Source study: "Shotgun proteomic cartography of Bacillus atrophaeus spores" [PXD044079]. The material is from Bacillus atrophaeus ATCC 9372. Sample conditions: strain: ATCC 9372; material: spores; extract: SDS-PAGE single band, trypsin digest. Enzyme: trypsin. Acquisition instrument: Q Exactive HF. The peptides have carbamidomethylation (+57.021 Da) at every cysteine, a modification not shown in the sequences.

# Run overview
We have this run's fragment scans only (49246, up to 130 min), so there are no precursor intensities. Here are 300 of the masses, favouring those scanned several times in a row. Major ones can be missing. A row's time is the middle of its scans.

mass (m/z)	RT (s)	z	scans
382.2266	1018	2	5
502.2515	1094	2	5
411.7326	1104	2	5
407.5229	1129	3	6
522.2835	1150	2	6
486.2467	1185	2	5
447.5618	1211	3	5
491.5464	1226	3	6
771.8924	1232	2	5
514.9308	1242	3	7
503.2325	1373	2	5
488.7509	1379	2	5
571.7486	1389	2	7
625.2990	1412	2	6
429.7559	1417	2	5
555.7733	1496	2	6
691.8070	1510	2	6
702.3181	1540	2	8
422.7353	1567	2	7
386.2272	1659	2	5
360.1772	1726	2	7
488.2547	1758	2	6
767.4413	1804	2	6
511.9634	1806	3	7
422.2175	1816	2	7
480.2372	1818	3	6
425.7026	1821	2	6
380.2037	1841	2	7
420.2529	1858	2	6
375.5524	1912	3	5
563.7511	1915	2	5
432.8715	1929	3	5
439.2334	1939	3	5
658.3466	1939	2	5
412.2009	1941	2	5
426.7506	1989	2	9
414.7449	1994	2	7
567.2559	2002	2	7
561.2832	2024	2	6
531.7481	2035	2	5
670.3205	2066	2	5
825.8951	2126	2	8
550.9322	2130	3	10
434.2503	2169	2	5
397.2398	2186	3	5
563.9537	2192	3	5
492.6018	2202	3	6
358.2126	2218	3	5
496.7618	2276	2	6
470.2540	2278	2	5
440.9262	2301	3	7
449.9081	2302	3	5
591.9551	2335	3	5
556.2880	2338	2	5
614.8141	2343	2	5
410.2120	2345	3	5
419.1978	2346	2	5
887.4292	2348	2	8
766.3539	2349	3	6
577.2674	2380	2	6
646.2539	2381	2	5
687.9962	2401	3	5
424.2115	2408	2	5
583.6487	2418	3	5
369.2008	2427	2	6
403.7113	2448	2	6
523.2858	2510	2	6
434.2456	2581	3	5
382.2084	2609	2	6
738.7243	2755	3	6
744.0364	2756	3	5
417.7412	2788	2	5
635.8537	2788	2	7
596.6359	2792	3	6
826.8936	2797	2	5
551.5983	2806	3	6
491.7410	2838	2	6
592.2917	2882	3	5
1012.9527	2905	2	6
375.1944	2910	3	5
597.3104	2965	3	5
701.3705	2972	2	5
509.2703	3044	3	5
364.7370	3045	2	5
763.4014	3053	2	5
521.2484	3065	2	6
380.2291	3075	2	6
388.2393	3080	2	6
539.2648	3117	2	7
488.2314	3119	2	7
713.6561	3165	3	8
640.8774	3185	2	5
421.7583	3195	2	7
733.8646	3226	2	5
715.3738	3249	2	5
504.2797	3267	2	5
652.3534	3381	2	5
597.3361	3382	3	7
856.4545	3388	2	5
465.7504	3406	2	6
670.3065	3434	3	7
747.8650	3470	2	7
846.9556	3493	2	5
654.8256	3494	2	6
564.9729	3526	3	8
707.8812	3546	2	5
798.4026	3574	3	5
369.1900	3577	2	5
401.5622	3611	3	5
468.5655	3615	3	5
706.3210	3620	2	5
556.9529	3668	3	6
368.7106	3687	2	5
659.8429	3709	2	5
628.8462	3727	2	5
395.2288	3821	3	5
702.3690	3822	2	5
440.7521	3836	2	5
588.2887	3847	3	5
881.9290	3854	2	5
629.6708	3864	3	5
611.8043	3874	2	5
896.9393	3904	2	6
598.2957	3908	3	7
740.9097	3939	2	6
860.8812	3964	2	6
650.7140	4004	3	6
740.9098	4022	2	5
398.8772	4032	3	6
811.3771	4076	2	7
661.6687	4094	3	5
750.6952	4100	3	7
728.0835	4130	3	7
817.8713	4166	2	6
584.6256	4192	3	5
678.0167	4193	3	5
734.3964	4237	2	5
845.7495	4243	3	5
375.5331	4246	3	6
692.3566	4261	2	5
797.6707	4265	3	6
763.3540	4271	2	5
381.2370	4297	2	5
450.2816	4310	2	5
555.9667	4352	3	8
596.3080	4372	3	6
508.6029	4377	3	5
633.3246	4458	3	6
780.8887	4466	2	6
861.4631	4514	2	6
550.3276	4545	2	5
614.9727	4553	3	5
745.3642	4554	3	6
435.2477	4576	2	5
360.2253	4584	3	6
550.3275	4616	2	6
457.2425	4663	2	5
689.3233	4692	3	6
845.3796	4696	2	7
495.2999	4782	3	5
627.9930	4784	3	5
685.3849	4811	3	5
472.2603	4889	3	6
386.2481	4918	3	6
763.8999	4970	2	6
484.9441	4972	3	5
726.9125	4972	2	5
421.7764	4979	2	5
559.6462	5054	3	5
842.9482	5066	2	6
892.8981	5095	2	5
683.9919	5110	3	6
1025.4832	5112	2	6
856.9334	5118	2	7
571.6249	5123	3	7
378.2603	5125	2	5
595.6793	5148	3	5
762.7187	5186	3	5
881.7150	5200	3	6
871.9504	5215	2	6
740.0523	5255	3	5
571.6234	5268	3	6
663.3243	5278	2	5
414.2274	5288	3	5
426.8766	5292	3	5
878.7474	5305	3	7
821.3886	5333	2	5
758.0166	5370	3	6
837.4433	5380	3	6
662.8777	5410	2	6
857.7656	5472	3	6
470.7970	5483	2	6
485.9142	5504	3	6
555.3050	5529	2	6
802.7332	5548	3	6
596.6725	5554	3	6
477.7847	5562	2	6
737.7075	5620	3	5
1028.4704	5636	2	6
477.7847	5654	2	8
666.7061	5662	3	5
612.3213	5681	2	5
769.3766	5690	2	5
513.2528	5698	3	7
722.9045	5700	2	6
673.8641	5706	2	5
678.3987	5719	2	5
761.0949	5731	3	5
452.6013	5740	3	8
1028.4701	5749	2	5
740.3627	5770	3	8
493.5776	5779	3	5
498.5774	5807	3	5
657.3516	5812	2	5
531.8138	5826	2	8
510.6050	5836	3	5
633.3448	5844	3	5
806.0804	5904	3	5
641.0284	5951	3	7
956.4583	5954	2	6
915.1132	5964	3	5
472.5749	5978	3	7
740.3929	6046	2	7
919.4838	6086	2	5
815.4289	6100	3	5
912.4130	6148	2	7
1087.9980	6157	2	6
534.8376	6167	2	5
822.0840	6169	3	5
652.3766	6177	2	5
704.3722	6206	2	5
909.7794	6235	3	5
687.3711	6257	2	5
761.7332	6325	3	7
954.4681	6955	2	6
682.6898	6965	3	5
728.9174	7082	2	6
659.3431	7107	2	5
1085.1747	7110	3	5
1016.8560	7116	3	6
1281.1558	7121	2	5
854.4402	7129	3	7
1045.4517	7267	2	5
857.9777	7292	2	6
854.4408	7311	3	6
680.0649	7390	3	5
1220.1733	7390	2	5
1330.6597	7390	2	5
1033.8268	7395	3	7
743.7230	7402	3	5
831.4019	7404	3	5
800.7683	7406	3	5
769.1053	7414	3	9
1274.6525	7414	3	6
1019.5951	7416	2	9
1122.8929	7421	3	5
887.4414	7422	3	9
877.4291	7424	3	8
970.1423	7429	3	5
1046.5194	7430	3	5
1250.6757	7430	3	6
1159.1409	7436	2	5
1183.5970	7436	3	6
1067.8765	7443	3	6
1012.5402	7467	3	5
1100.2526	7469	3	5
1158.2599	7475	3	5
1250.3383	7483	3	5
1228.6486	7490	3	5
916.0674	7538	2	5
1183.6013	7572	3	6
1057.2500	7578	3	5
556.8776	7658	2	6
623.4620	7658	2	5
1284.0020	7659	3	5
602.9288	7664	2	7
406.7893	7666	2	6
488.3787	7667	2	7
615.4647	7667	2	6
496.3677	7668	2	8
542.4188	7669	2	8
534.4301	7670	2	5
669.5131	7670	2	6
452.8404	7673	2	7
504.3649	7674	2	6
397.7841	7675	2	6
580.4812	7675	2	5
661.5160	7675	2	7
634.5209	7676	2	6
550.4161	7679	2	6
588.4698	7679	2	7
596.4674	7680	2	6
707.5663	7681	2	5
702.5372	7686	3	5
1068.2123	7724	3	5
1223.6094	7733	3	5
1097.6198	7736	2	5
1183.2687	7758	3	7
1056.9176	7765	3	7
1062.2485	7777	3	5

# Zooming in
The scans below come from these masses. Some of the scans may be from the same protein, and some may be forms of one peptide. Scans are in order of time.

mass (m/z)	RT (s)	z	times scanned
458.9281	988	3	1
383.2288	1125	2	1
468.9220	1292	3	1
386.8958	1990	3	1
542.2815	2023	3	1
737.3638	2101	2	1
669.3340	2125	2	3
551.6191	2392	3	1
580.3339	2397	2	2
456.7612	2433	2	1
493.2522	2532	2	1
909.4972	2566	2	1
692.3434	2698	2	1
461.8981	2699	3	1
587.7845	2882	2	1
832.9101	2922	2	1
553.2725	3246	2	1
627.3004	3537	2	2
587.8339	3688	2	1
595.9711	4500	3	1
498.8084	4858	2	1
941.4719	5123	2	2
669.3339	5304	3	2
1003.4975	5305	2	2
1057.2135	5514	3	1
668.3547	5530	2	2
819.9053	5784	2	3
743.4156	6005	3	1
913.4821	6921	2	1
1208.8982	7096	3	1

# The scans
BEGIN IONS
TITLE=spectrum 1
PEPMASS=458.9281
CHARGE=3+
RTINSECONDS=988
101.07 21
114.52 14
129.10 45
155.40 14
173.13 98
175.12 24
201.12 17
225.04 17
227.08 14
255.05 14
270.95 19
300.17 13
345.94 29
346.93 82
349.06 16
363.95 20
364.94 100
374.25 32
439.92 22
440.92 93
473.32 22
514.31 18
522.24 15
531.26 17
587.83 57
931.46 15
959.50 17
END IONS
Ion assignments: [(101.07, "immonium Q"), (173.13, "a2"), (175.12, "y1"), (201.12, "b2"), (374.25, "y3"), (473.32, "y4"), (587.83, "y10++")]
Sequence: SLSKTEQQVAKR
Estimated confidence: high, 90%

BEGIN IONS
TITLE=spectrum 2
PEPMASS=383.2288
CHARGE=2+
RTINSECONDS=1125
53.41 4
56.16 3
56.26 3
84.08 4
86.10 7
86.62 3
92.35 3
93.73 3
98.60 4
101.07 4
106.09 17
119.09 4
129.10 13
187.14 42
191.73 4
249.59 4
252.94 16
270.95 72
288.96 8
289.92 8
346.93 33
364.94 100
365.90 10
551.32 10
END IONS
Ion assignments: [(84.08, "immonium K-NH3"), (86.10, "immonium L/I"), (129.10, "y1-H2O"), (187.14, "a2"), (551.32, "y5")]
Sequence: ITGLFSK
Estimated confidence: low, 60%
Competing matches: another sequence or form (low, 40%)

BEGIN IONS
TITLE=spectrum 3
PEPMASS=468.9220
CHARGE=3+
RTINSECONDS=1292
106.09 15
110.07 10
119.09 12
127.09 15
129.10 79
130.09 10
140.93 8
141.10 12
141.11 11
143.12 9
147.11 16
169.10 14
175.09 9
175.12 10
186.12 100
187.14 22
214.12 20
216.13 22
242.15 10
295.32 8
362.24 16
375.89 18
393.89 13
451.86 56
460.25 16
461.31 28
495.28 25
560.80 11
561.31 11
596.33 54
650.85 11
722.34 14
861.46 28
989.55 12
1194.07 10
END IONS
Ion assignments: [(129.10, "y1-H2O"), (130.09, "y1-NH3"), (147.11, "y1"), (186.12, "a2"), (214.12, "b2"), (216.13, "internal SK"), (362.24, "y3"), (461.31, "y4"), (495.28, "y9++"), (560.80, "y10++"), (561.31, "y10++ 13C"), (596.33, "y11++"), (861.46, "y8"), (989.55, "y9")]
Sequence: NVAMKDEGVVSKK
Estimated confidence: very high, 99%

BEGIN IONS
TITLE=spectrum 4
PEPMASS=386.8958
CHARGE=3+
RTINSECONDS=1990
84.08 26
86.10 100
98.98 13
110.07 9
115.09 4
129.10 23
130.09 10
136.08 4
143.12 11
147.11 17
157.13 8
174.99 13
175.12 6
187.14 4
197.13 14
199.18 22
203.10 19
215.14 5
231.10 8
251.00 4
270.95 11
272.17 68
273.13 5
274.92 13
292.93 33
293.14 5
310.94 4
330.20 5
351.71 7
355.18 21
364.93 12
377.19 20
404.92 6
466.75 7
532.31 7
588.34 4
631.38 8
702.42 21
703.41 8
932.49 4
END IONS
Ion assignments: [(84.08, "immonium K-NH3"), (86.10, "immonium L/I"), (129.10, "y1-H2O"), (130.09, "y1-NH3"), (147.11, "y1"), (199.18, "a2"), (351.71, "y7++"), (466.75, "y9++"), (631.38, "y6"), (702.42, "y7"), (932.49, "y9")]
Sequence: LLTEAGAKVEK
Estimated confidence: high, 90%

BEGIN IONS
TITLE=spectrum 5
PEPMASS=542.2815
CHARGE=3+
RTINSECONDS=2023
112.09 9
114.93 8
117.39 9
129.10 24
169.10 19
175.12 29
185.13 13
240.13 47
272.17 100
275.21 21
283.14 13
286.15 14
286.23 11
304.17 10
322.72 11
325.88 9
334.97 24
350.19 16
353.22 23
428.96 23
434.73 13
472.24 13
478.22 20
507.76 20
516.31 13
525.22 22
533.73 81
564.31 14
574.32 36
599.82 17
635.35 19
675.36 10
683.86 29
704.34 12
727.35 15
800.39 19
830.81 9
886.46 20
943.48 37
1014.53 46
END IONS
Ion assignments: [(129.10, "y1-H2O"), (240.13, "internal PAA"), (275.21, "y2"), (283.14, "internal NPA"), (353.22, "internal PAAL"), (434.73, "y8-H2O++"), (472.24, "y9++"), (507.76, "y10++"), (564.31, "y11++"), (574.32, "y5"), (599.82, "y12++"), (635.35, "y13++"), (675.36, "y6"), (683.86, "y14++"), (886.46, "y8"), (943.48, "y9"), (1014.53, "y10")]
Sequence: GSNPAALAGPNTPSDKK
Estimated confidence: very high, 99%

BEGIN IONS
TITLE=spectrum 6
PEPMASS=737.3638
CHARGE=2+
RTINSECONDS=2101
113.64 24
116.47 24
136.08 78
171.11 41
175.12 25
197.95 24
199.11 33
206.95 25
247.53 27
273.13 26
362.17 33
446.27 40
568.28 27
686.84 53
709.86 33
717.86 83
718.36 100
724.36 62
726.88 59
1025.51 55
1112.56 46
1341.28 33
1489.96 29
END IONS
Ion assignments: [(136.08, "immonium Y"), (171.11, "a2"), (199.11, "b2"), (362.17, "b3"), (446.27, "y4"), (686.84, "y12++"), (724.36, "y6"), (1025.51, "y9"), (1112.56, "y10")]
Sequence: TPYSSTIYDKNGK
Estimated confidence: very high, 99%

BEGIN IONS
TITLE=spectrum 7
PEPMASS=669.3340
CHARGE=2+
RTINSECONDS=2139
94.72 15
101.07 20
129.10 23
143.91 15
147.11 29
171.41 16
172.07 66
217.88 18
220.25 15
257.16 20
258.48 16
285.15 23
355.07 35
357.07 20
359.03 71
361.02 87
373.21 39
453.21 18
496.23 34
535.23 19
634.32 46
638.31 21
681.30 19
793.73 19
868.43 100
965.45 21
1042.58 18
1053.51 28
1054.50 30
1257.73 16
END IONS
Ion assignments: [(101.07, "immonium Q"), (129.10, "y1-H2O"), (147.11, "y1"), (172.07, "b2"), (257.16, "a3"), (285.15, "b3"), (373.21, "y3"), (453.21, "b5-NH3"), (496.23, "internal PHGGF"), (634.32, "y6"), (868.43, "y8"), (965.45, "b10"), (1053.51, "y10"), (1054.50, "y10 13C")]
Sequence: GNIGQPHGGFPEK
Estimated confidence: very high, 99%

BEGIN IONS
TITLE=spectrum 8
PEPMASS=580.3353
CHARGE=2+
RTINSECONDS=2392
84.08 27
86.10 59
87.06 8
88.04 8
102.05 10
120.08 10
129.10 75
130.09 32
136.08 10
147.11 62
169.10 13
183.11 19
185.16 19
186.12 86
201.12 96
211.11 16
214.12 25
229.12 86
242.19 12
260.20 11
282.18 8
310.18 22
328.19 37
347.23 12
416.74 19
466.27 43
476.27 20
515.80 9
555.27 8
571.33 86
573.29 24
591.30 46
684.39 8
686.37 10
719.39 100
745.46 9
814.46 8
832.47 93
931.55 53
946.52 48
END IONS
Ion assignments: [(84.08, "immonium K-NH3"), (86.10, "immonium L/I"), (88.04, "immonium D"), (102.05, "a1"), (129.10, "y1-H2O"), (130.09, "y1-NH3"), (147.11, "y1"), (201.12, "a2"), (211.11, "b2-H2O"), (229.12, "b2"), (242.19, "y2-H2O"), (260.20, "y2"), (310.18, "b3-H2O"), (328.19, "b3"), (347.23, "y3"), (416.74, "y7++"), (466.27, "y8++"), (476.27, "y4"), (515.80, "y9++"), (571.33, "p-H2O++"), (573.29, "y5-H2O"), (591.30, "y5"), (684.39, "b6"), (719.39, "y6"), (814.46, "y7-H2O"), (832.47, "y7"), (931.55, "y8")]
Sequence: EVVIKDESIK
Estimated confidence: high, 90%

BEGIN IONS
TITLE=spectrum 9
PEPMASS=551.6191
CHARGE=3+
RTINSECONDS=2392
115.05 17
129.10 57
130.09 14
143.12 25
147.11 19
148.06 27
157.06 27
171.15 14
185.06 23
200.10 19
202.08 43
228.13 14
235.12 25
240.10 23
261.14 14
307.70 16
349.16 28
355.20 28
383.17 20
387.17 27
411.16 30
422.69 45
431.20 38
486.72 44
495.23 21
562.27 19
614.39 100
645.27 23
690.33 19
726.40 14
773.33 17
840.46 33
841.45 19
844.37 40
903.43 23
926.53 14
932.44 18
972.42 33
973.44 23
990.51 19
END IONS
Ion assignments: [(129.10, "y1-H2O"), (130.09, "y1-NH3"), (147.11, "y1"), (185.06, "b2-NH3"), (202.08, "b2"), (307.70, "y6++"), (349.16, "internal PNH"), (355.20, "internal PGTV"), (614.39, "y6"), (926.53, "y10-CH4SO")]
Sequence: SNPNHIAASM(+15.99)PGTVIK
Estimated confidence: high, 90%

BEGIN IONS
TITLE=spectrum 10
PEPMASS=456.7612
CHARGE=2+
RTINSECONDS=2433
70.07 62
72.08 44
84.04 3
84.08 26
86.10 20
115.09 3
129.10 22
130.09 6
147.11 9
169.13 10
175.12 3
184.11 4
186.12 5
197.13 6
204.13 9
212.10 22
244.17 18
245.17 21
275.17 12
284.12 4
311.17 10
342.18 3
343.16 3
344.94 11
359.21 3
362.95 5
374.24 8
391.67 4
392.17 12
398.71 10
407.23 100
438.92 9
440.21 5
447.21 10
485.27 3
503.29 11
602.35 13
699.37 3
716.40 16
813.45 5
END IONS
Ion assignments: [(70.07, "immonium P"), (72.08, "immonium V"), (84.04, "immonium E-H2O"), (84.08, "immonium K-NH3"), (129.10, "y1-H2O"), (130.09, "y1-NH3"), (147.11, "y1"), (169.13, "a2"), (184.11, "internal PN-CO"), (186.12, "y2-H2O"), (197.13, "b2"), (204.13, "y2"), (212.10, "internal PN"), (275.17, "y3"), (311.17, "b3"), (343.16, "internal NVE"), (374.24, "y4"), (398.71, "y8-NH3++"), (407.23, "y8++"), (440.21, "internal PNVE"), (485.27, "y5-H2O"), (503.29, "y5"), (602.35, "y6"), (699.37, "y7-NH3"), (716.40, "y7"), (813.45, "y8")]
Sequence: VPNVEVAGK
Estimated confidence: very high, 99%

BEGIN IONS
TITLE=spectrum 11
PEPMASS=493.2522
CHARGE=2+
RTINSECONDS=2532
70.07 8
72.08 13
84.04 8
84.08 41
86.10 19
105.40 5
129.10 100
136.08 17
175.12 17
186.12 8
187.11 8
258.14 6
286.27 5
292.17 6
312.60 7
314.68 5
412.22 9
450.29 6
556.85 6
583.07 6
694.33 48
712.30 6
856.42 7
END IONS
Ion assignments: [(84.08, "immonium K-NH3"), (86.10, "immonium L/I"), (136.08, "immonium Y"), (175.12, "y1"), (292.17, "b2"), (694.33, "y6")]
Sequence: YKGLMSMR
Estimated confidence: high, 90%

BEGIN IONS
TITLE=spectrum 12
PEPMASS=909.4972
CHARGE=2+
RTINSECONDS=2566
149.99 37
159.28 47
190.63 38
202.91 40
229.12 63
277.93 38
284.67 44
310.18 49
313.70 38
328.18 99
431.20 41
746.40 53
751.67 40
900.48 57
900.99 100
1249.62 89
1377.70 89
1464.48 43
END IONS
Compared with scan 8, the neutral mass is about 658.32 Da heavier. Recurring here: scan 8's b2 and b3. Moved by the same mass: that scan's y5 to 1249.62 (y11 here), y6 to 1377.70 (y12 here).
Ion assignments: [(229.12, "b2"), (310.18, "b3-H2O"), (328.18, "b3"), (900.48, "b8"), (900.99, "p-NH3++"), (1249.62, "y11"), (1377.70, "y12")]
Sequence: EVVIKDESIKSSVQEK
Estimated confidence: high, 90%

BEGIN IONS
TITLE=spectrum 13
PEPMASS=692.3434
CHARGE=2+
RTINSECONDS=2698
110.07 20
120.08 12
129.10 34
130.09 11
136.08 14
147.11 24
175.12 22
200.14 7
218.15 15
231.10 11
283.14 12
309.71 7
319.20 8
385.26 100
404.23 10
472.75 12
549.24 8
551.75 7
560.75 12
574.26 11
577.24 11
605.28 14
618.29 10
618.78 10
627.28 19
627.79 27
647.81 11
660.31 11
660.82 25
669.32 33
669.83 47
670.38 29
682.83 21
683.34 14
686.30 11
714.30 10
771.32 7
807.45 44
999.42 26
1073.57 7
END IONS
Ion assignments: [(110.07, "immonium H"), (120.08, "immonium F"), (136.08, "immonium Y"), (175.12, "y1"), (283.14, "a2"), (385.26, "y3"), (404.23, "y7++"), (472.75, "y8++"), (549.24, "a4"), (577.24, "b4"), (670.38, "y6"), (683.34, "p-H2O++"), (686.30, "a5"), (714.30, "b5"), (771.32, "b6"), (807.45, "y7"), (999.42, "b8"), (1073.57, "y9")]
Sequence: FYEHHGLDPIR
Estimated confidence: very high, 99%

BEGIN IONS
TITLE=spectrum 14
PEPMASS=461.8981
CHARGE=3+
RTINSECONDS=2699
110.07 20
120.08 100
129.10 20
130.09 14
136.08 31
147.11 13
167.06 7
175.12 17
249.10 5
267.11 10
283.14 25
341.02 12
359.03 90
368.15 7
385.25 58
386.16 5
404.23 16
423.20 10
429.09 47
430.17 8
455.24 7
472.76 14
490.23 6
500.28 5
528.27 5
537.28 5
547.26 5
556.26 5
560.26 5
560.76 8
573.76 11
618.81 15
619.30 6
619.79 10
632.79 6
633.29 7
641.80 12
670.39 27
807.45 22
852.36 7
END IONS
The same neutral mass as scan 13, in a different charge state and at about the same time. The peaks in common include scan 13's y1, y3, y6, y7, y7++ and y8++.
Ion assignments: [(110.07, "immonium H"), (120.08, "immonium F"), (136.08, "immonium Y"), (175.12, "y1"), (249.10, "internal EH-H2O"), (267.11, "internal EH"), (283.14, "a2"), (385.25, "y3"), (386.16, "b6++"), (404.23, "y7++"), (423.20, "internal HGLD"), (430.17, "internal YEH"), (472.76, "y8++"), (500.28, "y4"), (528.27, "y9-H2O++"), (537.28, "y9++"), (618.81, "y10++"), (670.39, "y6"), (807.45, "y7")]
Sequence: FYEHHGLDPIR
Estimated confidence: very high, 99%

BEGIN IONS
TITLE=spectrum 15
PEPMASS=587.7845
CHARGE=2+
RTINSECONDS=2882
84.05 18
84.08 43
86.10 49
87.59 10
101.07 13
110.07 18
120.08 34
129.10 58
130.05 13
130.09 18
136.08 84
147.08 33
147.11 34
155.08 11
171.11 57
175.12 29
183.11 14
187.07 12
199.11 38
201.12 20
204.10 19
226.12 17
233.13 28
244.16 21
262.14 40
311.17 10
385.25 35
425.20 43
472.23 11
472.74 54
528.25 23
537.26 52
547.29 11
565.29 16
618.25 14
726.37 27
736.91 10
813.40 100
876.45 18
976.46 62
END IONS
Relative to scan 6, the neutral mass is about 299.16 Da lighter. Shared peaks include that scan's b2. Moved by the same mass, divided by the ion's charge: that scan's y4 to 147.11 (y1 here), y6 to 425.20 (y3 here), y9 to 726.37 (y6 here), y10 to 813.40 (y7 here), y12++ to 537.26 (y9++ here).
Ion assignments: [(84.08, "immonium K-NH3"), (86.10, "immonium L/I"), (129.10, "y1-H2O"), (130.09, "y1-NH3"), (136.08, "immonium Y"), (147.11, "y1"), (171.11, "a2"), (199.11, "b2"), (262.14, "y2"), (311.17, "y5-H2O++"), (425.20, "y3"), (528.25, "y9-H2O++"), (537.26, "y9++"), (726.37, "y6"), (813.40, "y7"), (976.46, "y8")]
Sequence: TPYSSTIYDK
Estimated confidence: very high, 99%

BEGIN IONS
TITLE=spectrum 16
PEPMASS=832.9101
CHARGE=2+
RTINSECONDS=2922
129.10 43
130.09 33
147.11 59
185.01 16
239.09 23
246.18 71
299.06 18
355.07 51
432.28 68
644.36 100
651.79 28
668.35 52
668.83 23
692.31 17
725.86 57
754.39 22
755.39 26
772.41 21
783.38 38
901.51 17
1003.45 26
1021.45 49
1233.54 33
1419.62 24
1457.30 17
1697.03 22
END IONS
Ion assignments: [(129.10, "y1-H2O"), (130.09, "y1-NH3"), (147.11, "y1"), (246.18, "y2"), (432.28, "y4"), (644.36, "y6"), (651.79, "b13-H2O++"), (668.35, "y13++"), (725.86, "y14++"), (755.39, "y7-NH3"), (772.41, "y7"), (783.38, "y15++"), (1003.45, "b10-H2O"), (1021.45, "b10"), (1233.54, "b12"), (1419.62, "b14")]
Sequence: VDDGSGSFKQPDSVVK
Estimated confidence: very high, 99%

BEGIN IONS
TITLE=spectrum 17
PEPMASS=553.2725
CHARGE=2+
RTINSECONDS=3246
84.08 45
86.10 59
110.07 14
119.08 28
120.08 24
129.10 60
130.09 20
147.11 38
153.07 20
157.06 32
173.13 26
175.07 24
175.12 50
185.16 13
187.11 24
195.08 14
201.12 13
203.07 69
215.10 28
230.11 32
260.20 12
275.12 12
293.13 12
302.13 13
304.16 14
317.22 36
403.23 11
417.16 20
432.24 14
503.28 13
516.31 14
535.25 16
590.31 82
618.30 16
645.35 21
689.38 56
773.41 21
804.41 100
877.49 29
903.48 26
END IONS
Ion assignments: [(84.08, "immonium K-NH3"), (86.10, "immonium L/I"), (129.10, "y1-H2O"), (130.09, "y1-NH3"), (147.11, "y1"), (175.07, "a2"), (187.11, "internal VS"), (203.07, "b2"), (215.10, "internal DV"), (260.20, "y2"), (302.13, "b3"), (317.22, "y3"), (417.16, "b4"), (432.24, "y4"), (503.28, "y5"), (590.31, "y6"), (689.38, "y7"), (804.41, "y8"), (903.48, "y9")]
Sequence: SDVDVSADGLK
Estimated confidence: very high, 99%

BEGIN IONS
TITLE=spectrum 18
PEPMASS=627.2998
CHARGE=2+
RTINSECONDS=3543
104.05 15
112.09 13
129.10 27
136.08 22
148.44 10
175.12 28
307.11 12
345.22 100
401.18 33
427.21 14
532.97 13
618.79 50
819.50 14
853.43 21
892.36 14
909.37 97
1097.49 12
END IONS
Ion assignments: [(104.05, "immonium M"), (112.09, "immonium R-NH3"), (136.08, "immonium Y"), (175.12, "y1"), (345.22, "y3"), (401.18, "b3"), (427.21, "y7++"), (618.79, "p-NH3++"), (853.43, "y7"), (909.37, "b7"), (1097.49, "y9")]
Sequence: REDYVMDIGR
Estimated confidence: high, 90%

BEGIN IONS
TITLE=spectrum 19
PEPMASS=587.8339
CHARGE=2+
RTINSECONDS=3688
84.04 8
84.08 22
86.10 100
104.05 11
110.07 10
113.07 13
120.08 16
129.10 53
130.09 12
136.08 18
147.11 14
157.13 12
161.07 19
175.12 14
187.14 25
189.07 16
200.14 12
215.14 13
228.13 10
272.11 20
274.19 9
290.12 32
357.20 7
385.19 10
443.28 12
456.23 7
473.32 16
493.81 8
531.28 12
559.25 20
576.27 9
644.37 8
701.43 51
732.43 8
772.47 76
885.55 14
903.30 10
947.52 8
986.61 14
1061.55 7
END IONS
Ion assignments: [(84.08, "immonium K-NH3"), (86.10, "immonium L/I"), (104.05, "immonium M"), (129.10, "y1-H2O"), (130.09, "y1-NH3"), (147.11, "y1"), (161.07, "a2"), (187.14, "internal TL-CO"), (189.07, "b2"), (215.14, "internal TL"), (272.11, "b3-H2O"), (290.12, "b3"), (385.19, "b4-H2O"), (443.28, "y8++"), (456.23, "b5-H2O"), (473.32, "y4"), (493.81, "y9++"), (701.43, "y6"), (772.47, "y7"), (885.55, "y8"), (986.61, "y9")]
Sequence: GMTLAIDAVRK
Estimated confidence: very high, 99%

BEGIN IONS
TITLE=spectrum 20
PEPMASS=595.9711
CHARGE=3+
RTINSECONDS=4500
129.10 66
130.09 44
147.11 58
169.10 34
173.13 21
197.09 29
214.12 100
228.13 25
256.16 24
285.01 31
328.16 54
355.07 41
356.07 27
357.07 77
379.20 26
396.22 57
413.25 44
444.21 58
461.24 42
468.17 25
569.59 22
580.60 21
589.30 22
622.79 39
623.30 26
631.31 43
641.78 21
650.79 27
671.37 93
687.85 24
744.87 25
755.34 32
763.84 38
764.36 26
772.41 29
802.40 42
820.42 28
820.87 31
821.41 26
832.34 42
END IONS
Ion assignments: no ion series assigned
Sequence: no confident match

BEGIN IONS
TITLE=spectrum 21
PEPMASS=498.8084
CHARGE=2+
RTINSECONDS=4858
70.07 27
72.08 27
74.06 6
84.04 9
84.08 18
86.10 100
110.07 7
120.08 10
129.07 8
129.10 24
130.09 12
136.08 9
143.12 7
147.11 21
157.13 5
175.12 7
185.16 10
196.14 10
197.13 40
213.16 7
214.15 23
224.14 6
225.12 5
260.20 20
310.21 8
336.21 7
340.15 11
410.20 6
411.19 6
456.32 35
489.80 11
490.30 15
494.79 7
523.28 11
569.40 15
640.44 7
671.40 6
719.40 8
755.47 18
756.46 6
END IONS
Ion assignments: [(70.07, "immonium P"), (72.08, "immonium V"), (84.04, "immonium Q-NH3"), (84.08, "immonium K-NH3"), (86.10, "immonium L/I"), (129.10, "y1-H2O"), (130.09, "y1-NH3"), (147.11, "y1"), (185.16, "internal VI-CO"), (197.13, "internal PV"), (213.16, "internal VI"), (214.15, "a2"), (224.14, "b2-H2O"), (225.12, "b2-NH3"), (260.20, "y2"), (310.21, "internal LPV"), (340.15, "b3-NH3"), (410.20, "b4-H2O"), (411.19, "b4-NH3"), (456.32, "y4"), (489.80, "p-H2O++"), (490.30, "p-NH3++"), (523.28, "b5-H2O"), (569.40, "y5"), (640.44, "y6"), (719.40, "b7-H2O"), (755.47, "y7")]
Sequence: QIDALPVIK
Estimated confidence: very high, 99%

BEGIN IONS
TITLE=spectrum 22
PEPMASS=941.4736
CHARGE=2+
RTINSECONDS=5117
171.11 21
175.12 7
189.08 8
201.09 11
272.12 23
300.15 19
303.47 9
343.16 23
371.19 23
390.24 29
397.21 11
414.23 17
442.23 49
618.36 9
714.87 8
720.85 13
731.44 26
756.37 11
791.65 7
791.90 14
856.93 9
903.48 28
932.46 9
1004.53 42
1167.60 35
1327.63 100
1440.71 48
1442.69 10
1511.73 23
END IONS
Ion assignments: [(171.11, "b2"), (175.12, "y1"), (201.09, "internal AE"), (272.12, "internal AEA"), (300.15, "b3"), (343.16, "internal AEAA"), (371.19, "b4"), (390.24, "y3"), (414.23, "a5"), (442.23, "b5"), (618.36, "y5"), (720.85, "y12++"), (731.44, "y6"), (756.37, "y13++"), (791.90, "y14++"), (903.48, "y8"), (932.46, "p-H2O++"), (1004.53, "y9"), (1167.60, "y10"), (1327.63, "y11"), (1440.71, "y12"), (1511.73, "y13")]
Sequence: VAEAAICYTGDILDKSR
Estimated confidence: very high, 99%

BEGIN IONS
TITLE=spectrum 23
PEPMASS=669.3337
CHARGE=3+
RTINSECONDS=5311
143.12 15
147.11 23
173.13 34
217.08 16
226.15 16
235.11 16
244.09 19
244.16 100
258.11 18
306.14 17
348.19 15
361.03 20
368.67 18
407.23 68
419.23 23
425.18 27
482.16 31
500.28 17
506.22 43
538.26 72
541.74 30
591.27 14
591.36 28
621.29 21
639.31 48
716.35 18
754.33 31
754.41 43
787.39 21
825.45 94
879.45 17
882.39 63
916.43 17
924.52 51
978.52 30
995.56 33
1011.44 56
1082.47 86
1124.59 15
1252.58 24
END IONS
Ion assignments: [(147.11, "y1"), (217.08, "internal TD"), (226.15, "y2-H2O"), (235.11, "internal AY"), (244.09, "internal DQ"), (244.16, "y2"), (258.11, "internal QE"), (306.14, "internal AYA"), (348.19, "internal YAL"), (368.67, "b7-H2O++"), (407.23, "y3"), (419.23, "internal AYAL"), (425.18, "b4"), (506.22, "b9++"), (538.26, "b5"), (541.74, "b10++"), (591.27, "b11++"), (621.29, "b6-H2O"), (639.31, "b6"), (754.33, "b7"), (754.41, "y6"), (825.45, "y7"), (882.39, "b8"), (924.52, "y8"), (978.52, "y9-NH3"), (995.56, "y9"), (1011.44, "b9"), (1082.47, "b10"), (1124.59, "y10"), (1252.58, "b12")]
Sequence: HGTEITDQEAVAYALYPK
Estimated confidence: very high, 99%
Probable second peptide in the scan: ITVLHADEVIEATDEPVR, charge 3, m/z 669.68; its peaks: y4 500.28, y6 716.35, y7 787.39, b8 879.45, y8 916.43

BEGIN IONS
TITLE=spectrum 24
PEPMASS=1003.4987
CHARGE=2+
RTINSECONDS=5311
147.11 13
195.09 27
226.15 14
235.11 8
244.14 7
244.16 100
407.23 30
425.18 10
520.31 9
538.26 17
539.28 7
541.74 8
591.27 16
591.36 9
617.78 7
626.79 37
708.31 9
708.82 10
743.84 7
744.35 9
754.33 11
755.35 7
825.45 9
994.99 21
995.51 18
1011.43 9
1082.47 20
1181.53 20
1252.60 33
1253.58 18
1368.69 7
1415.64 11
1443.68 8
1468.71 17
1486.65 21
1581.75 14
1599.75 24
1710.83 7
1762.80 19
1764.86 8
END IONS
The same neutral mass as scan 23, at another charge and at about the same time. Recurring here: scan 23's b10, b10++, b11++, b12, y1, y2, y3 and y7.
Ion assignments: [(147.11, "y1"), (195.09, "b2"), (226.15, "y2-H2O"), (235.11, "internal AY"), (244.16, "y2"), (407.23, "y3"), (425.18, "b4"), (520.31, "y4"), (538.26, "b5"), (541.74, "b10++"), (591.27, "b11++"), (617.78, "b12-H2O++"), (626.79, "b12++"), (708.31, "b13++"), (708.82, "b13++ 13C"), (743.84, "b14++"), (754.33, "b7"), (825.45, "y7"), (994.99, "p-NH3++"), (1011.43, "b9"), (1082.47, "b10"), (1181.53, "b11"), (1252.60, "b12"), (1415.64, "b13"), (1468.71, "y13"), (1486.65, "b14"), (1581.75, "b15-H2O"), (1599.75, "b15"), (1710.83, "y15"), (1762.80, "b16")]
Sequence: HGTEITDQEAVAYALYPK
Estimated confidence: very high, 99%

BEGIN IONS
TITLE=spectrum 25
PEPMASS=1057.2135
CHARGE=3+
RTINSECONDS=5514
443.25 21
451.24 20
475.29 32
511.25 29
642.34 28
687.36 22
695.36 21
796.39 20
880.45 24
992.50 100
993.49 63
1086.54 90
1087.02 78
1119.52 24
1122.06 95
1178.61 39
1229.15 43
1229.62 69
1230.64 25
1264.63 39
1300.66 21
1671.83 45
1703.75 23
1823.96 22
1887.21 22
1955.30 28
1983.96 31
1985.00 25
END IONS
Ion assignments: [(443.25, "b4"), (475.29, "y4"), (511.25, "internal PQSPT"), (642.34, "b6"), (687.36, "y6"), (695.36, "b7-H2O"), (992.50, "y18++"), (1086.54, "y20++"), (1122.06, "y21++"), (1178.61, "y22++"), (1229.15, "y23++"), (1264.63, "y24++")]
Sequence: LTVEQAATLAGMPQSPTAYNPVKNPDKAEK
Estimated confidence: high, 90%

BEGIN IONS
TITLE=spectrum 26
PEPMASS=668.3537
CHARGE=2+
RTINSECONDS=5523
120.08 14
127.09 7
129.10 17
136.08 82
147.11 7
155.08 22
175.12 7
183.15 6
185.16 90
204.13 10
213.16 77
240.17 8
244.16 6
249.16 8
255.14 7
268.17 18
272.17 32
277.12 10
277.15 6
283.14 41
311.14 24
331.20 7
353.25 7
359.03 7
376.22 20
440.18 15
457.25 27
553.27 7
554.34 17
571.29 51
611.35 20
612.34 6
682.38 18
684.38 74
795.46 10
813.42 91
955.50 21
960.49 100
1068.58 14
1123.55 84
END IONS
Ion assignments: [(120.08, "immonium F"), (136.08, "immonium Y"), (175.12, "y1"), (185.16, "a2"), (213.16, "b2"), (249.16, "internal LY-CO"), (255.14, "y2-NH3"), (272.17, "y2"), (277.12, "internal FE"), (277.15, "internal LY"), (283.14, "internal YF-CO"), (311.14, "internal YF"), (376.22, "b3"), (440.18, "internal YFE"), (457.25, "y4"), (553.27, "internal LYFE"), (571.29, "y5"), (684.38, "y6"), (813.42, "y7"), (960.49, "y8"), (1123.55, "y9")]
Sequence: VLYFELNGQPR
Estimated confidence: very high, 99%

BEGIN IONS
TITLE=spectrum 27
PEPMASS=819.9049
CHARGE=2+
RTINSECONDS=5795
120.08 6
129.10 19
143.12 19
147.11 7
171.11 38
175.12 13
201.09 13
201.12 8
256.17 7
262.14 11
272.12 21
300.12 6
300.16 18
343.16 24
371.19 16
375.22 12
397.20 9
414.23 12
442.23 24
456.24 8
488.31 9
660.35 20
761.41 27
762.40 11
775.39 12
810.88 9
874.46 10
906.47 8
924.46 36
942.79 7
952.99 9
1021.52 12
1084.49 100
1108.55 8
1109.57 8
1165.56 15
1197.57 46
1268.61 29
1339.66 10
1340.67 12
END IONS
Against scan 22, the neutral mass is about 243.14 Da lighter. The peaks in common include that scan's b2, b3, b4 and b5. Moved by the same mass: scan 22's y3 to 147.11 (y1 here), y5 to 375.22 (y3 here), y6 to 488.31 (y4 here), y8 to 660.35 (y6 here), y9 to 761.41 (y7 here).
Ion assignments: [(129.10, "y1-H2O"), (143.12, "a2"), (147.11, "y1"), (171.11, "b2"), (201.09, "internal AE"), (262.14, "y2"), (272.12, "internal AEA"), (300.16, "b3"), (343.16, "internal AEAA"), (371.19, "b4"), (375.22, "y3"), (414.23, "a5"), (442.23, "b5"), (488.31, "y4"), (660.35, "y6"), (761.41, "y7"), (810.88, "p-H2O++"), (924.46, "y8"), (1084.49, "y9"), (1197.57, "y10"), (1268.61, "y11"), (1339.66, "y12"), (1340.67, "y12 13C")]
Sequence: VAEAAICYTGDILDK
Estimated confidence: very high, 99%

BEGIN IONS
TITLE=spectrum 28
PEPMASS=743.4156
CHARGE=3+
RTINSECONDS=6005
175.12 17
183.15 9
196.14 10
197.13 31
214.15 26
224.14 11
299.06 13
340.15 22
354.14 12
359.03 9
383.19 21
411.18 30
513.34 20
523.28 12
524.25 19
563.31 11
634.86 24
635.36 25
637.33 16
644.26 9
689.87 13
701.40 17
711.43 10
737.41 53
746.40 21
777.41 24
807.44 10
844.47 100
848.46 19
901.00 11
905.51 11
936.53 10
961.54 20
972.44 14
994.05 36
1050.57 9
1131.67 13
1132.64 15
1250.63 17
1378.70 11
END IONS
Ion assignments: [(175.12, "y1"), (197.13, "internal PV"), (214.15, "a2"), (224.14, "b2-H2O"), (340.15, "b3-NH3"), (411.18, "b4-NH3"), (523.28, "b5-H2O"), (689.87, "y12++"), (737.41, "b7"), (746.40, "y13++"), (777.41, "y7"), (844.47, "y15++"), (901.00, "y16++"), (905.51, "y8"), (936.53, "y17++"), (994.05, "y18++"), (1050.57, "y19++"), (1250.63, "y11"), (1378.70, "y12")]
Sequence: QIDALPVIKETDKGFEVIGR
Estimated confidence: very high, 99%

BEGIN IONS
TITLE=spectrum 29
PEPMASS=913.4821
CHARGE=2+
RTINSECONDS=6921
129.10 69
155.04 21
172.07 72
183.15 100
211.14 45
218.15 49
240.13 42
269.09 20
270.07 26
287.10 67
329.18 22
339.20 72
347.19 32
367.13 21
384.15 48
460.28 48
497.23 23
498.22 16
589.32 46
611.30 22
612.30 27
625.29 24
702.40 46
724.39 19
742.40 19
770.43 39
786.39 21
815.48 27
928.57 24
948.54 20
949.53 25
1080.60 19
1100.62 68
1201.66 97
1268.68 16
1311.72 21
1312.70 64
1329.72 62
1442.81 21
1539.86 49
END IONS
Ion assignments: [(155.04, "b2-NH3"), (172.07, "b2"), (183.15, "internal PI-CO"), (211.14, "internal PI"), (218.15, "y2"), (269.09, "b3-H2O"), (270.07, "b3-NH3"), (287.10, "b3"), (329.18, "y3-H2O"), (339.20, "internal PIQ"), (347.19, "y3"), (367.13, "b4-NH3"), (384.15, "b4"), (460.28, "y4"), (497.23, "b5"), (589.32, "y5"), (612.30, "internal PIQTGD"), (625.29, "b6"), (702.40, "y6"), (770.43, "y14++"), (815.48, "y7"), (928.57, "y8"), (1100.62, "y10"), (1201.66, "y11"), (1311.72, "y12-H2O"), (1312.70, "y12-NH3"), (1329.72, "y12"), (1442.81, "y13"), (1539.86, "y14")]
Sequence: NGDPIQTGDLLLEIEKA
Estimated confidence: very high, 99%

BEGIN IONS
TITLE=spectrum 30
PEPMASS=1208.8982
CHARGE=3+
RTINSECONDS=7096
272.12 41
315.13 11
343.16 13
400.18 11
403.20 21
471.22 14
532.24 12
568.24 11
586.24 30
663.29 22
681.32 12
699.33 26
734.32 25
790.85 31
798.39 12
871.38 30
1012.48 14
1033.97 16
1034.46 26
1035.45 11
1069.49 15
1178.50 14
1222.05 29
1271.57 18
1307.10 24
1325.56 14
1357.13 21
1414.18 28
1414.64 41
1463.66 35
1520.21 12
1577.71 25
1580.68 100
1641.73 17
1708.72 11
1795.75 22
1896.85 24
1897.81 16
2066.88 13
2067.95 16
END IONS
Ion assignments: [(272.12, "b3"), (315.13, "internal AGAD"), (343.16, "b4"), (400.18, "b5"), (403.20, "y4"), (471.22, "b6"), (532.24, "y5"), (568.24, "b7-H2O"), (586.24, "b7"), (663.29, "y6"), (681.32, "b8-H2O"), (699.33, "b8"), (734.32, "y7"), (790.85, "y15++"), (798.39, "b9"), (871.38, "y8"), (1012.48, "b11"), (1033.97, "y20++"), (1034.46, "y9"), (1069.49, "y21++"), (1178.50, "y23++"), (1222.05, "y24++"), (1271.57, "y25++"), (1307.10, "y26++"), (1325.56, "y12"), (1463.66, "y29++"), (1520.21, "y30++"), (1577.71, "y31++"), (1580.68, "y15"), (1641.73, "y33++"), (1708.72, "y16"), (1795.75, "y17"), (1896.85, "y18")]
Sequence: AAEAGADIVDVAVSSMAGLTSQPSASGFYHAMEGNGR
Estimated confidence: very high, 99%

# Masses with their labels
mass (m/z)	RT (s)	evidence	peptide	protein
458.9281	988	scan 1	SLSKTEQQVAKR	Peptidoglycan glycosyltransferase (Penicillin-binding proteins 1A and 1B) (A0ABN3ZBA4)
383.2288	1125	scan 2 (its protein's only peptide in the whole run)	ITGLFSK (uncertain)	ilvH, if the peptide is right (rests on one peptide)
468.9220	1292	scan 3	NVAMKDEGVVSKK	Peptidoglycan glycosyltransferase (Penicillin-binding proteins 1A and 1B) (A0ABN3ZBA4)
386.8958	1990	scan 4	LLTEAGAKVEK	Pyruvate carboxylase (A0ABM5LVT0)
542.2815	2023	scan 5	GSNPAALAGPNTPSDKK	Peptidoglycan glycosyltransferase (Penicillin-binding proteins 1A and 1B) (A0ABN3ZBA4)
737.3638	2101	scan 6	TPYSSTIYDKNGK	Peptidoglycan glycosyltransferase (Penicillin-binding proteins 1A and 1B) (A0ABN3ZBA4)
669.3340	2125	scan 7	GNIGQPHGGFPEK	Pyruvate carboxylase (A0ABM5LVT0)
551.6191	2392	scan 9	SNPNHIAASM(+15.99)PGTVIK	Pyruvate carboxylase (A0ABM5LVT0)
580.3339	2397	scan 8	EVVIKDESIK	Pyruvate carboxylase (A0ABM5LVT0)
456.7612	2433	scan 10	VPNVEVAGK	Peptidoglycan glycosyltransferase (Penicillin-binding proteins 1A and 1B) (A0ABN3ZBA4)
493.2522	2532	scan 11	YKGLMSMR	Peptidoglycan glycosyltransferase (Penicillin-binding proteins 1A and 1B) (A0ABN3ZBA4)
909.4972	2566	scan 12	EVVIKDESIKSSVQEK	Pyruvate carboxylase (A0ABM5LVT0)
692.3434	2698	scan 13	FYEHHGLDPIR	Peptidoglycan glycosyltransferase (Penicillin-binding proteins 1A and 1B) (A0ABN3ZBA4)
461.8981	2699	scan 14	FYEHHGLDPIR	Peptidoglycan glycosyltransferase (Penicillin-binding proteins 1A and 1B) (A0ABN3ZBA4)
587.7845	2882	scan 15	TPYSSTIYDK	Peptidoglycan glycosyltransferase (Penicillin-binding proteins 1A and 1B) (A0ABN3ZBA4)
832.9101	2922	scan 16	VDDGSGSFKQPDSVVK	Peptidoglycan glycosyltransferase (Penicillin-binding proteins 1A and 1B) (A0ABN3ZBA4)
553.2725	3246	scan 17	SDVDVSADGLK	Peptidoglycan glycosyltransferase (Penicillin-binding proteins 1A and 1B) (A0ABN3ZBA4)
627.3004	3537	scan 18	REDYVMDIGR	Negative regulator of gluconeogenesis (A0ABM5LYV5)
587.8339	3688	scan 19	GMTLAIDAVRK	Pyruvate carboxylase (A0ABM5LVT0)
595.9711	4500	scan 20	unknown	-
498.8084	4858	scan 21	QIDALPVIK	Negative regulator of gluconeogenesis (A0ABM5LYV5)
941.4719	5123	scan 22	VAEAAICYTGDILDKSR	Pyruvate carboxylase (A0ABM5LVT0)
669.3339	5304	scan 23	HGTEITDQEAVAYALYPK	Pyruvate carboxylase (A0ABM5LVT0)
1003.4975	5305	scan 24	HGTEITDQEAVAYALYPK	Pyruvate carboxylase (A0ABM5LVT0)
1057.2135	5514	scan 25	LTVEQAATLAGMPQSPTAYNPVKNPDKAEK	Peptidoglycan glycosyltransferase (Penicillin-binding proteins 1A and 1B) (A0ABN3ZBA4)
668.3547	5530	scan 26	VLYFELNGQPR	Pyruvate carboxylase (A0ABM5LVT0)
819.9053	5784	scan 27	VAEAAICYTGDILDK	Pyruvate carboxylase (A0ABM5LVT0)
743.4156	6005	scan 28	QIDALPVIKETDKGFEVIGR	Negative regulator of gluconeogenesis (A0ABM5LYV5)
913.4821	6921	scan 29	NGDPIQTGDLLLEIEKA	Pyruvate carboxylase (A0ABM5LVT0)
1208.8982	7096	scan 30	AAEAGADIVDVAVSSMAGLTSQPSASGFYHAMEGNGR	Pyruvate carboxylase (A0ABM5LVT0)

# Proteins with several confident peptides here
- Scans 1, 3, 5, 6, 10, 11, 13, 14, 15, 16, 17 and 25: 11 peptides of Peptidoglycan glycosyltransferase (Penicillin-binding proteins 1A and 1B) (BATR1942_09020, A0ABN3ZBA4). These scans cover residues 77-89, 123-133, 225-254, 279-291, 316-326, 437-444, 570-578, 629-640, 649-664 and 670-686 of its 917 residues.
- Scans 4, 7, 8, 9, 12, 19, 22, 23, 24, 26, 27, 29 and 30: 12 peptides of Pyruvate carboxylase (BATR1942_05205, A0ABM5LVT0). These scans cover residues 657-667, 671-687, 757-793, 919-931, 967-984, 1044-1070, 1076-1102 and 1133-1149 of its 1149 residues.
- Scans 18, 21 and 28: 3 peptides of Negative regulator of gluconeogenesis (BATR1942_10930, A0ABM5LYV5). These scans cover residues 160-169 and 175-194 of its 213 residues.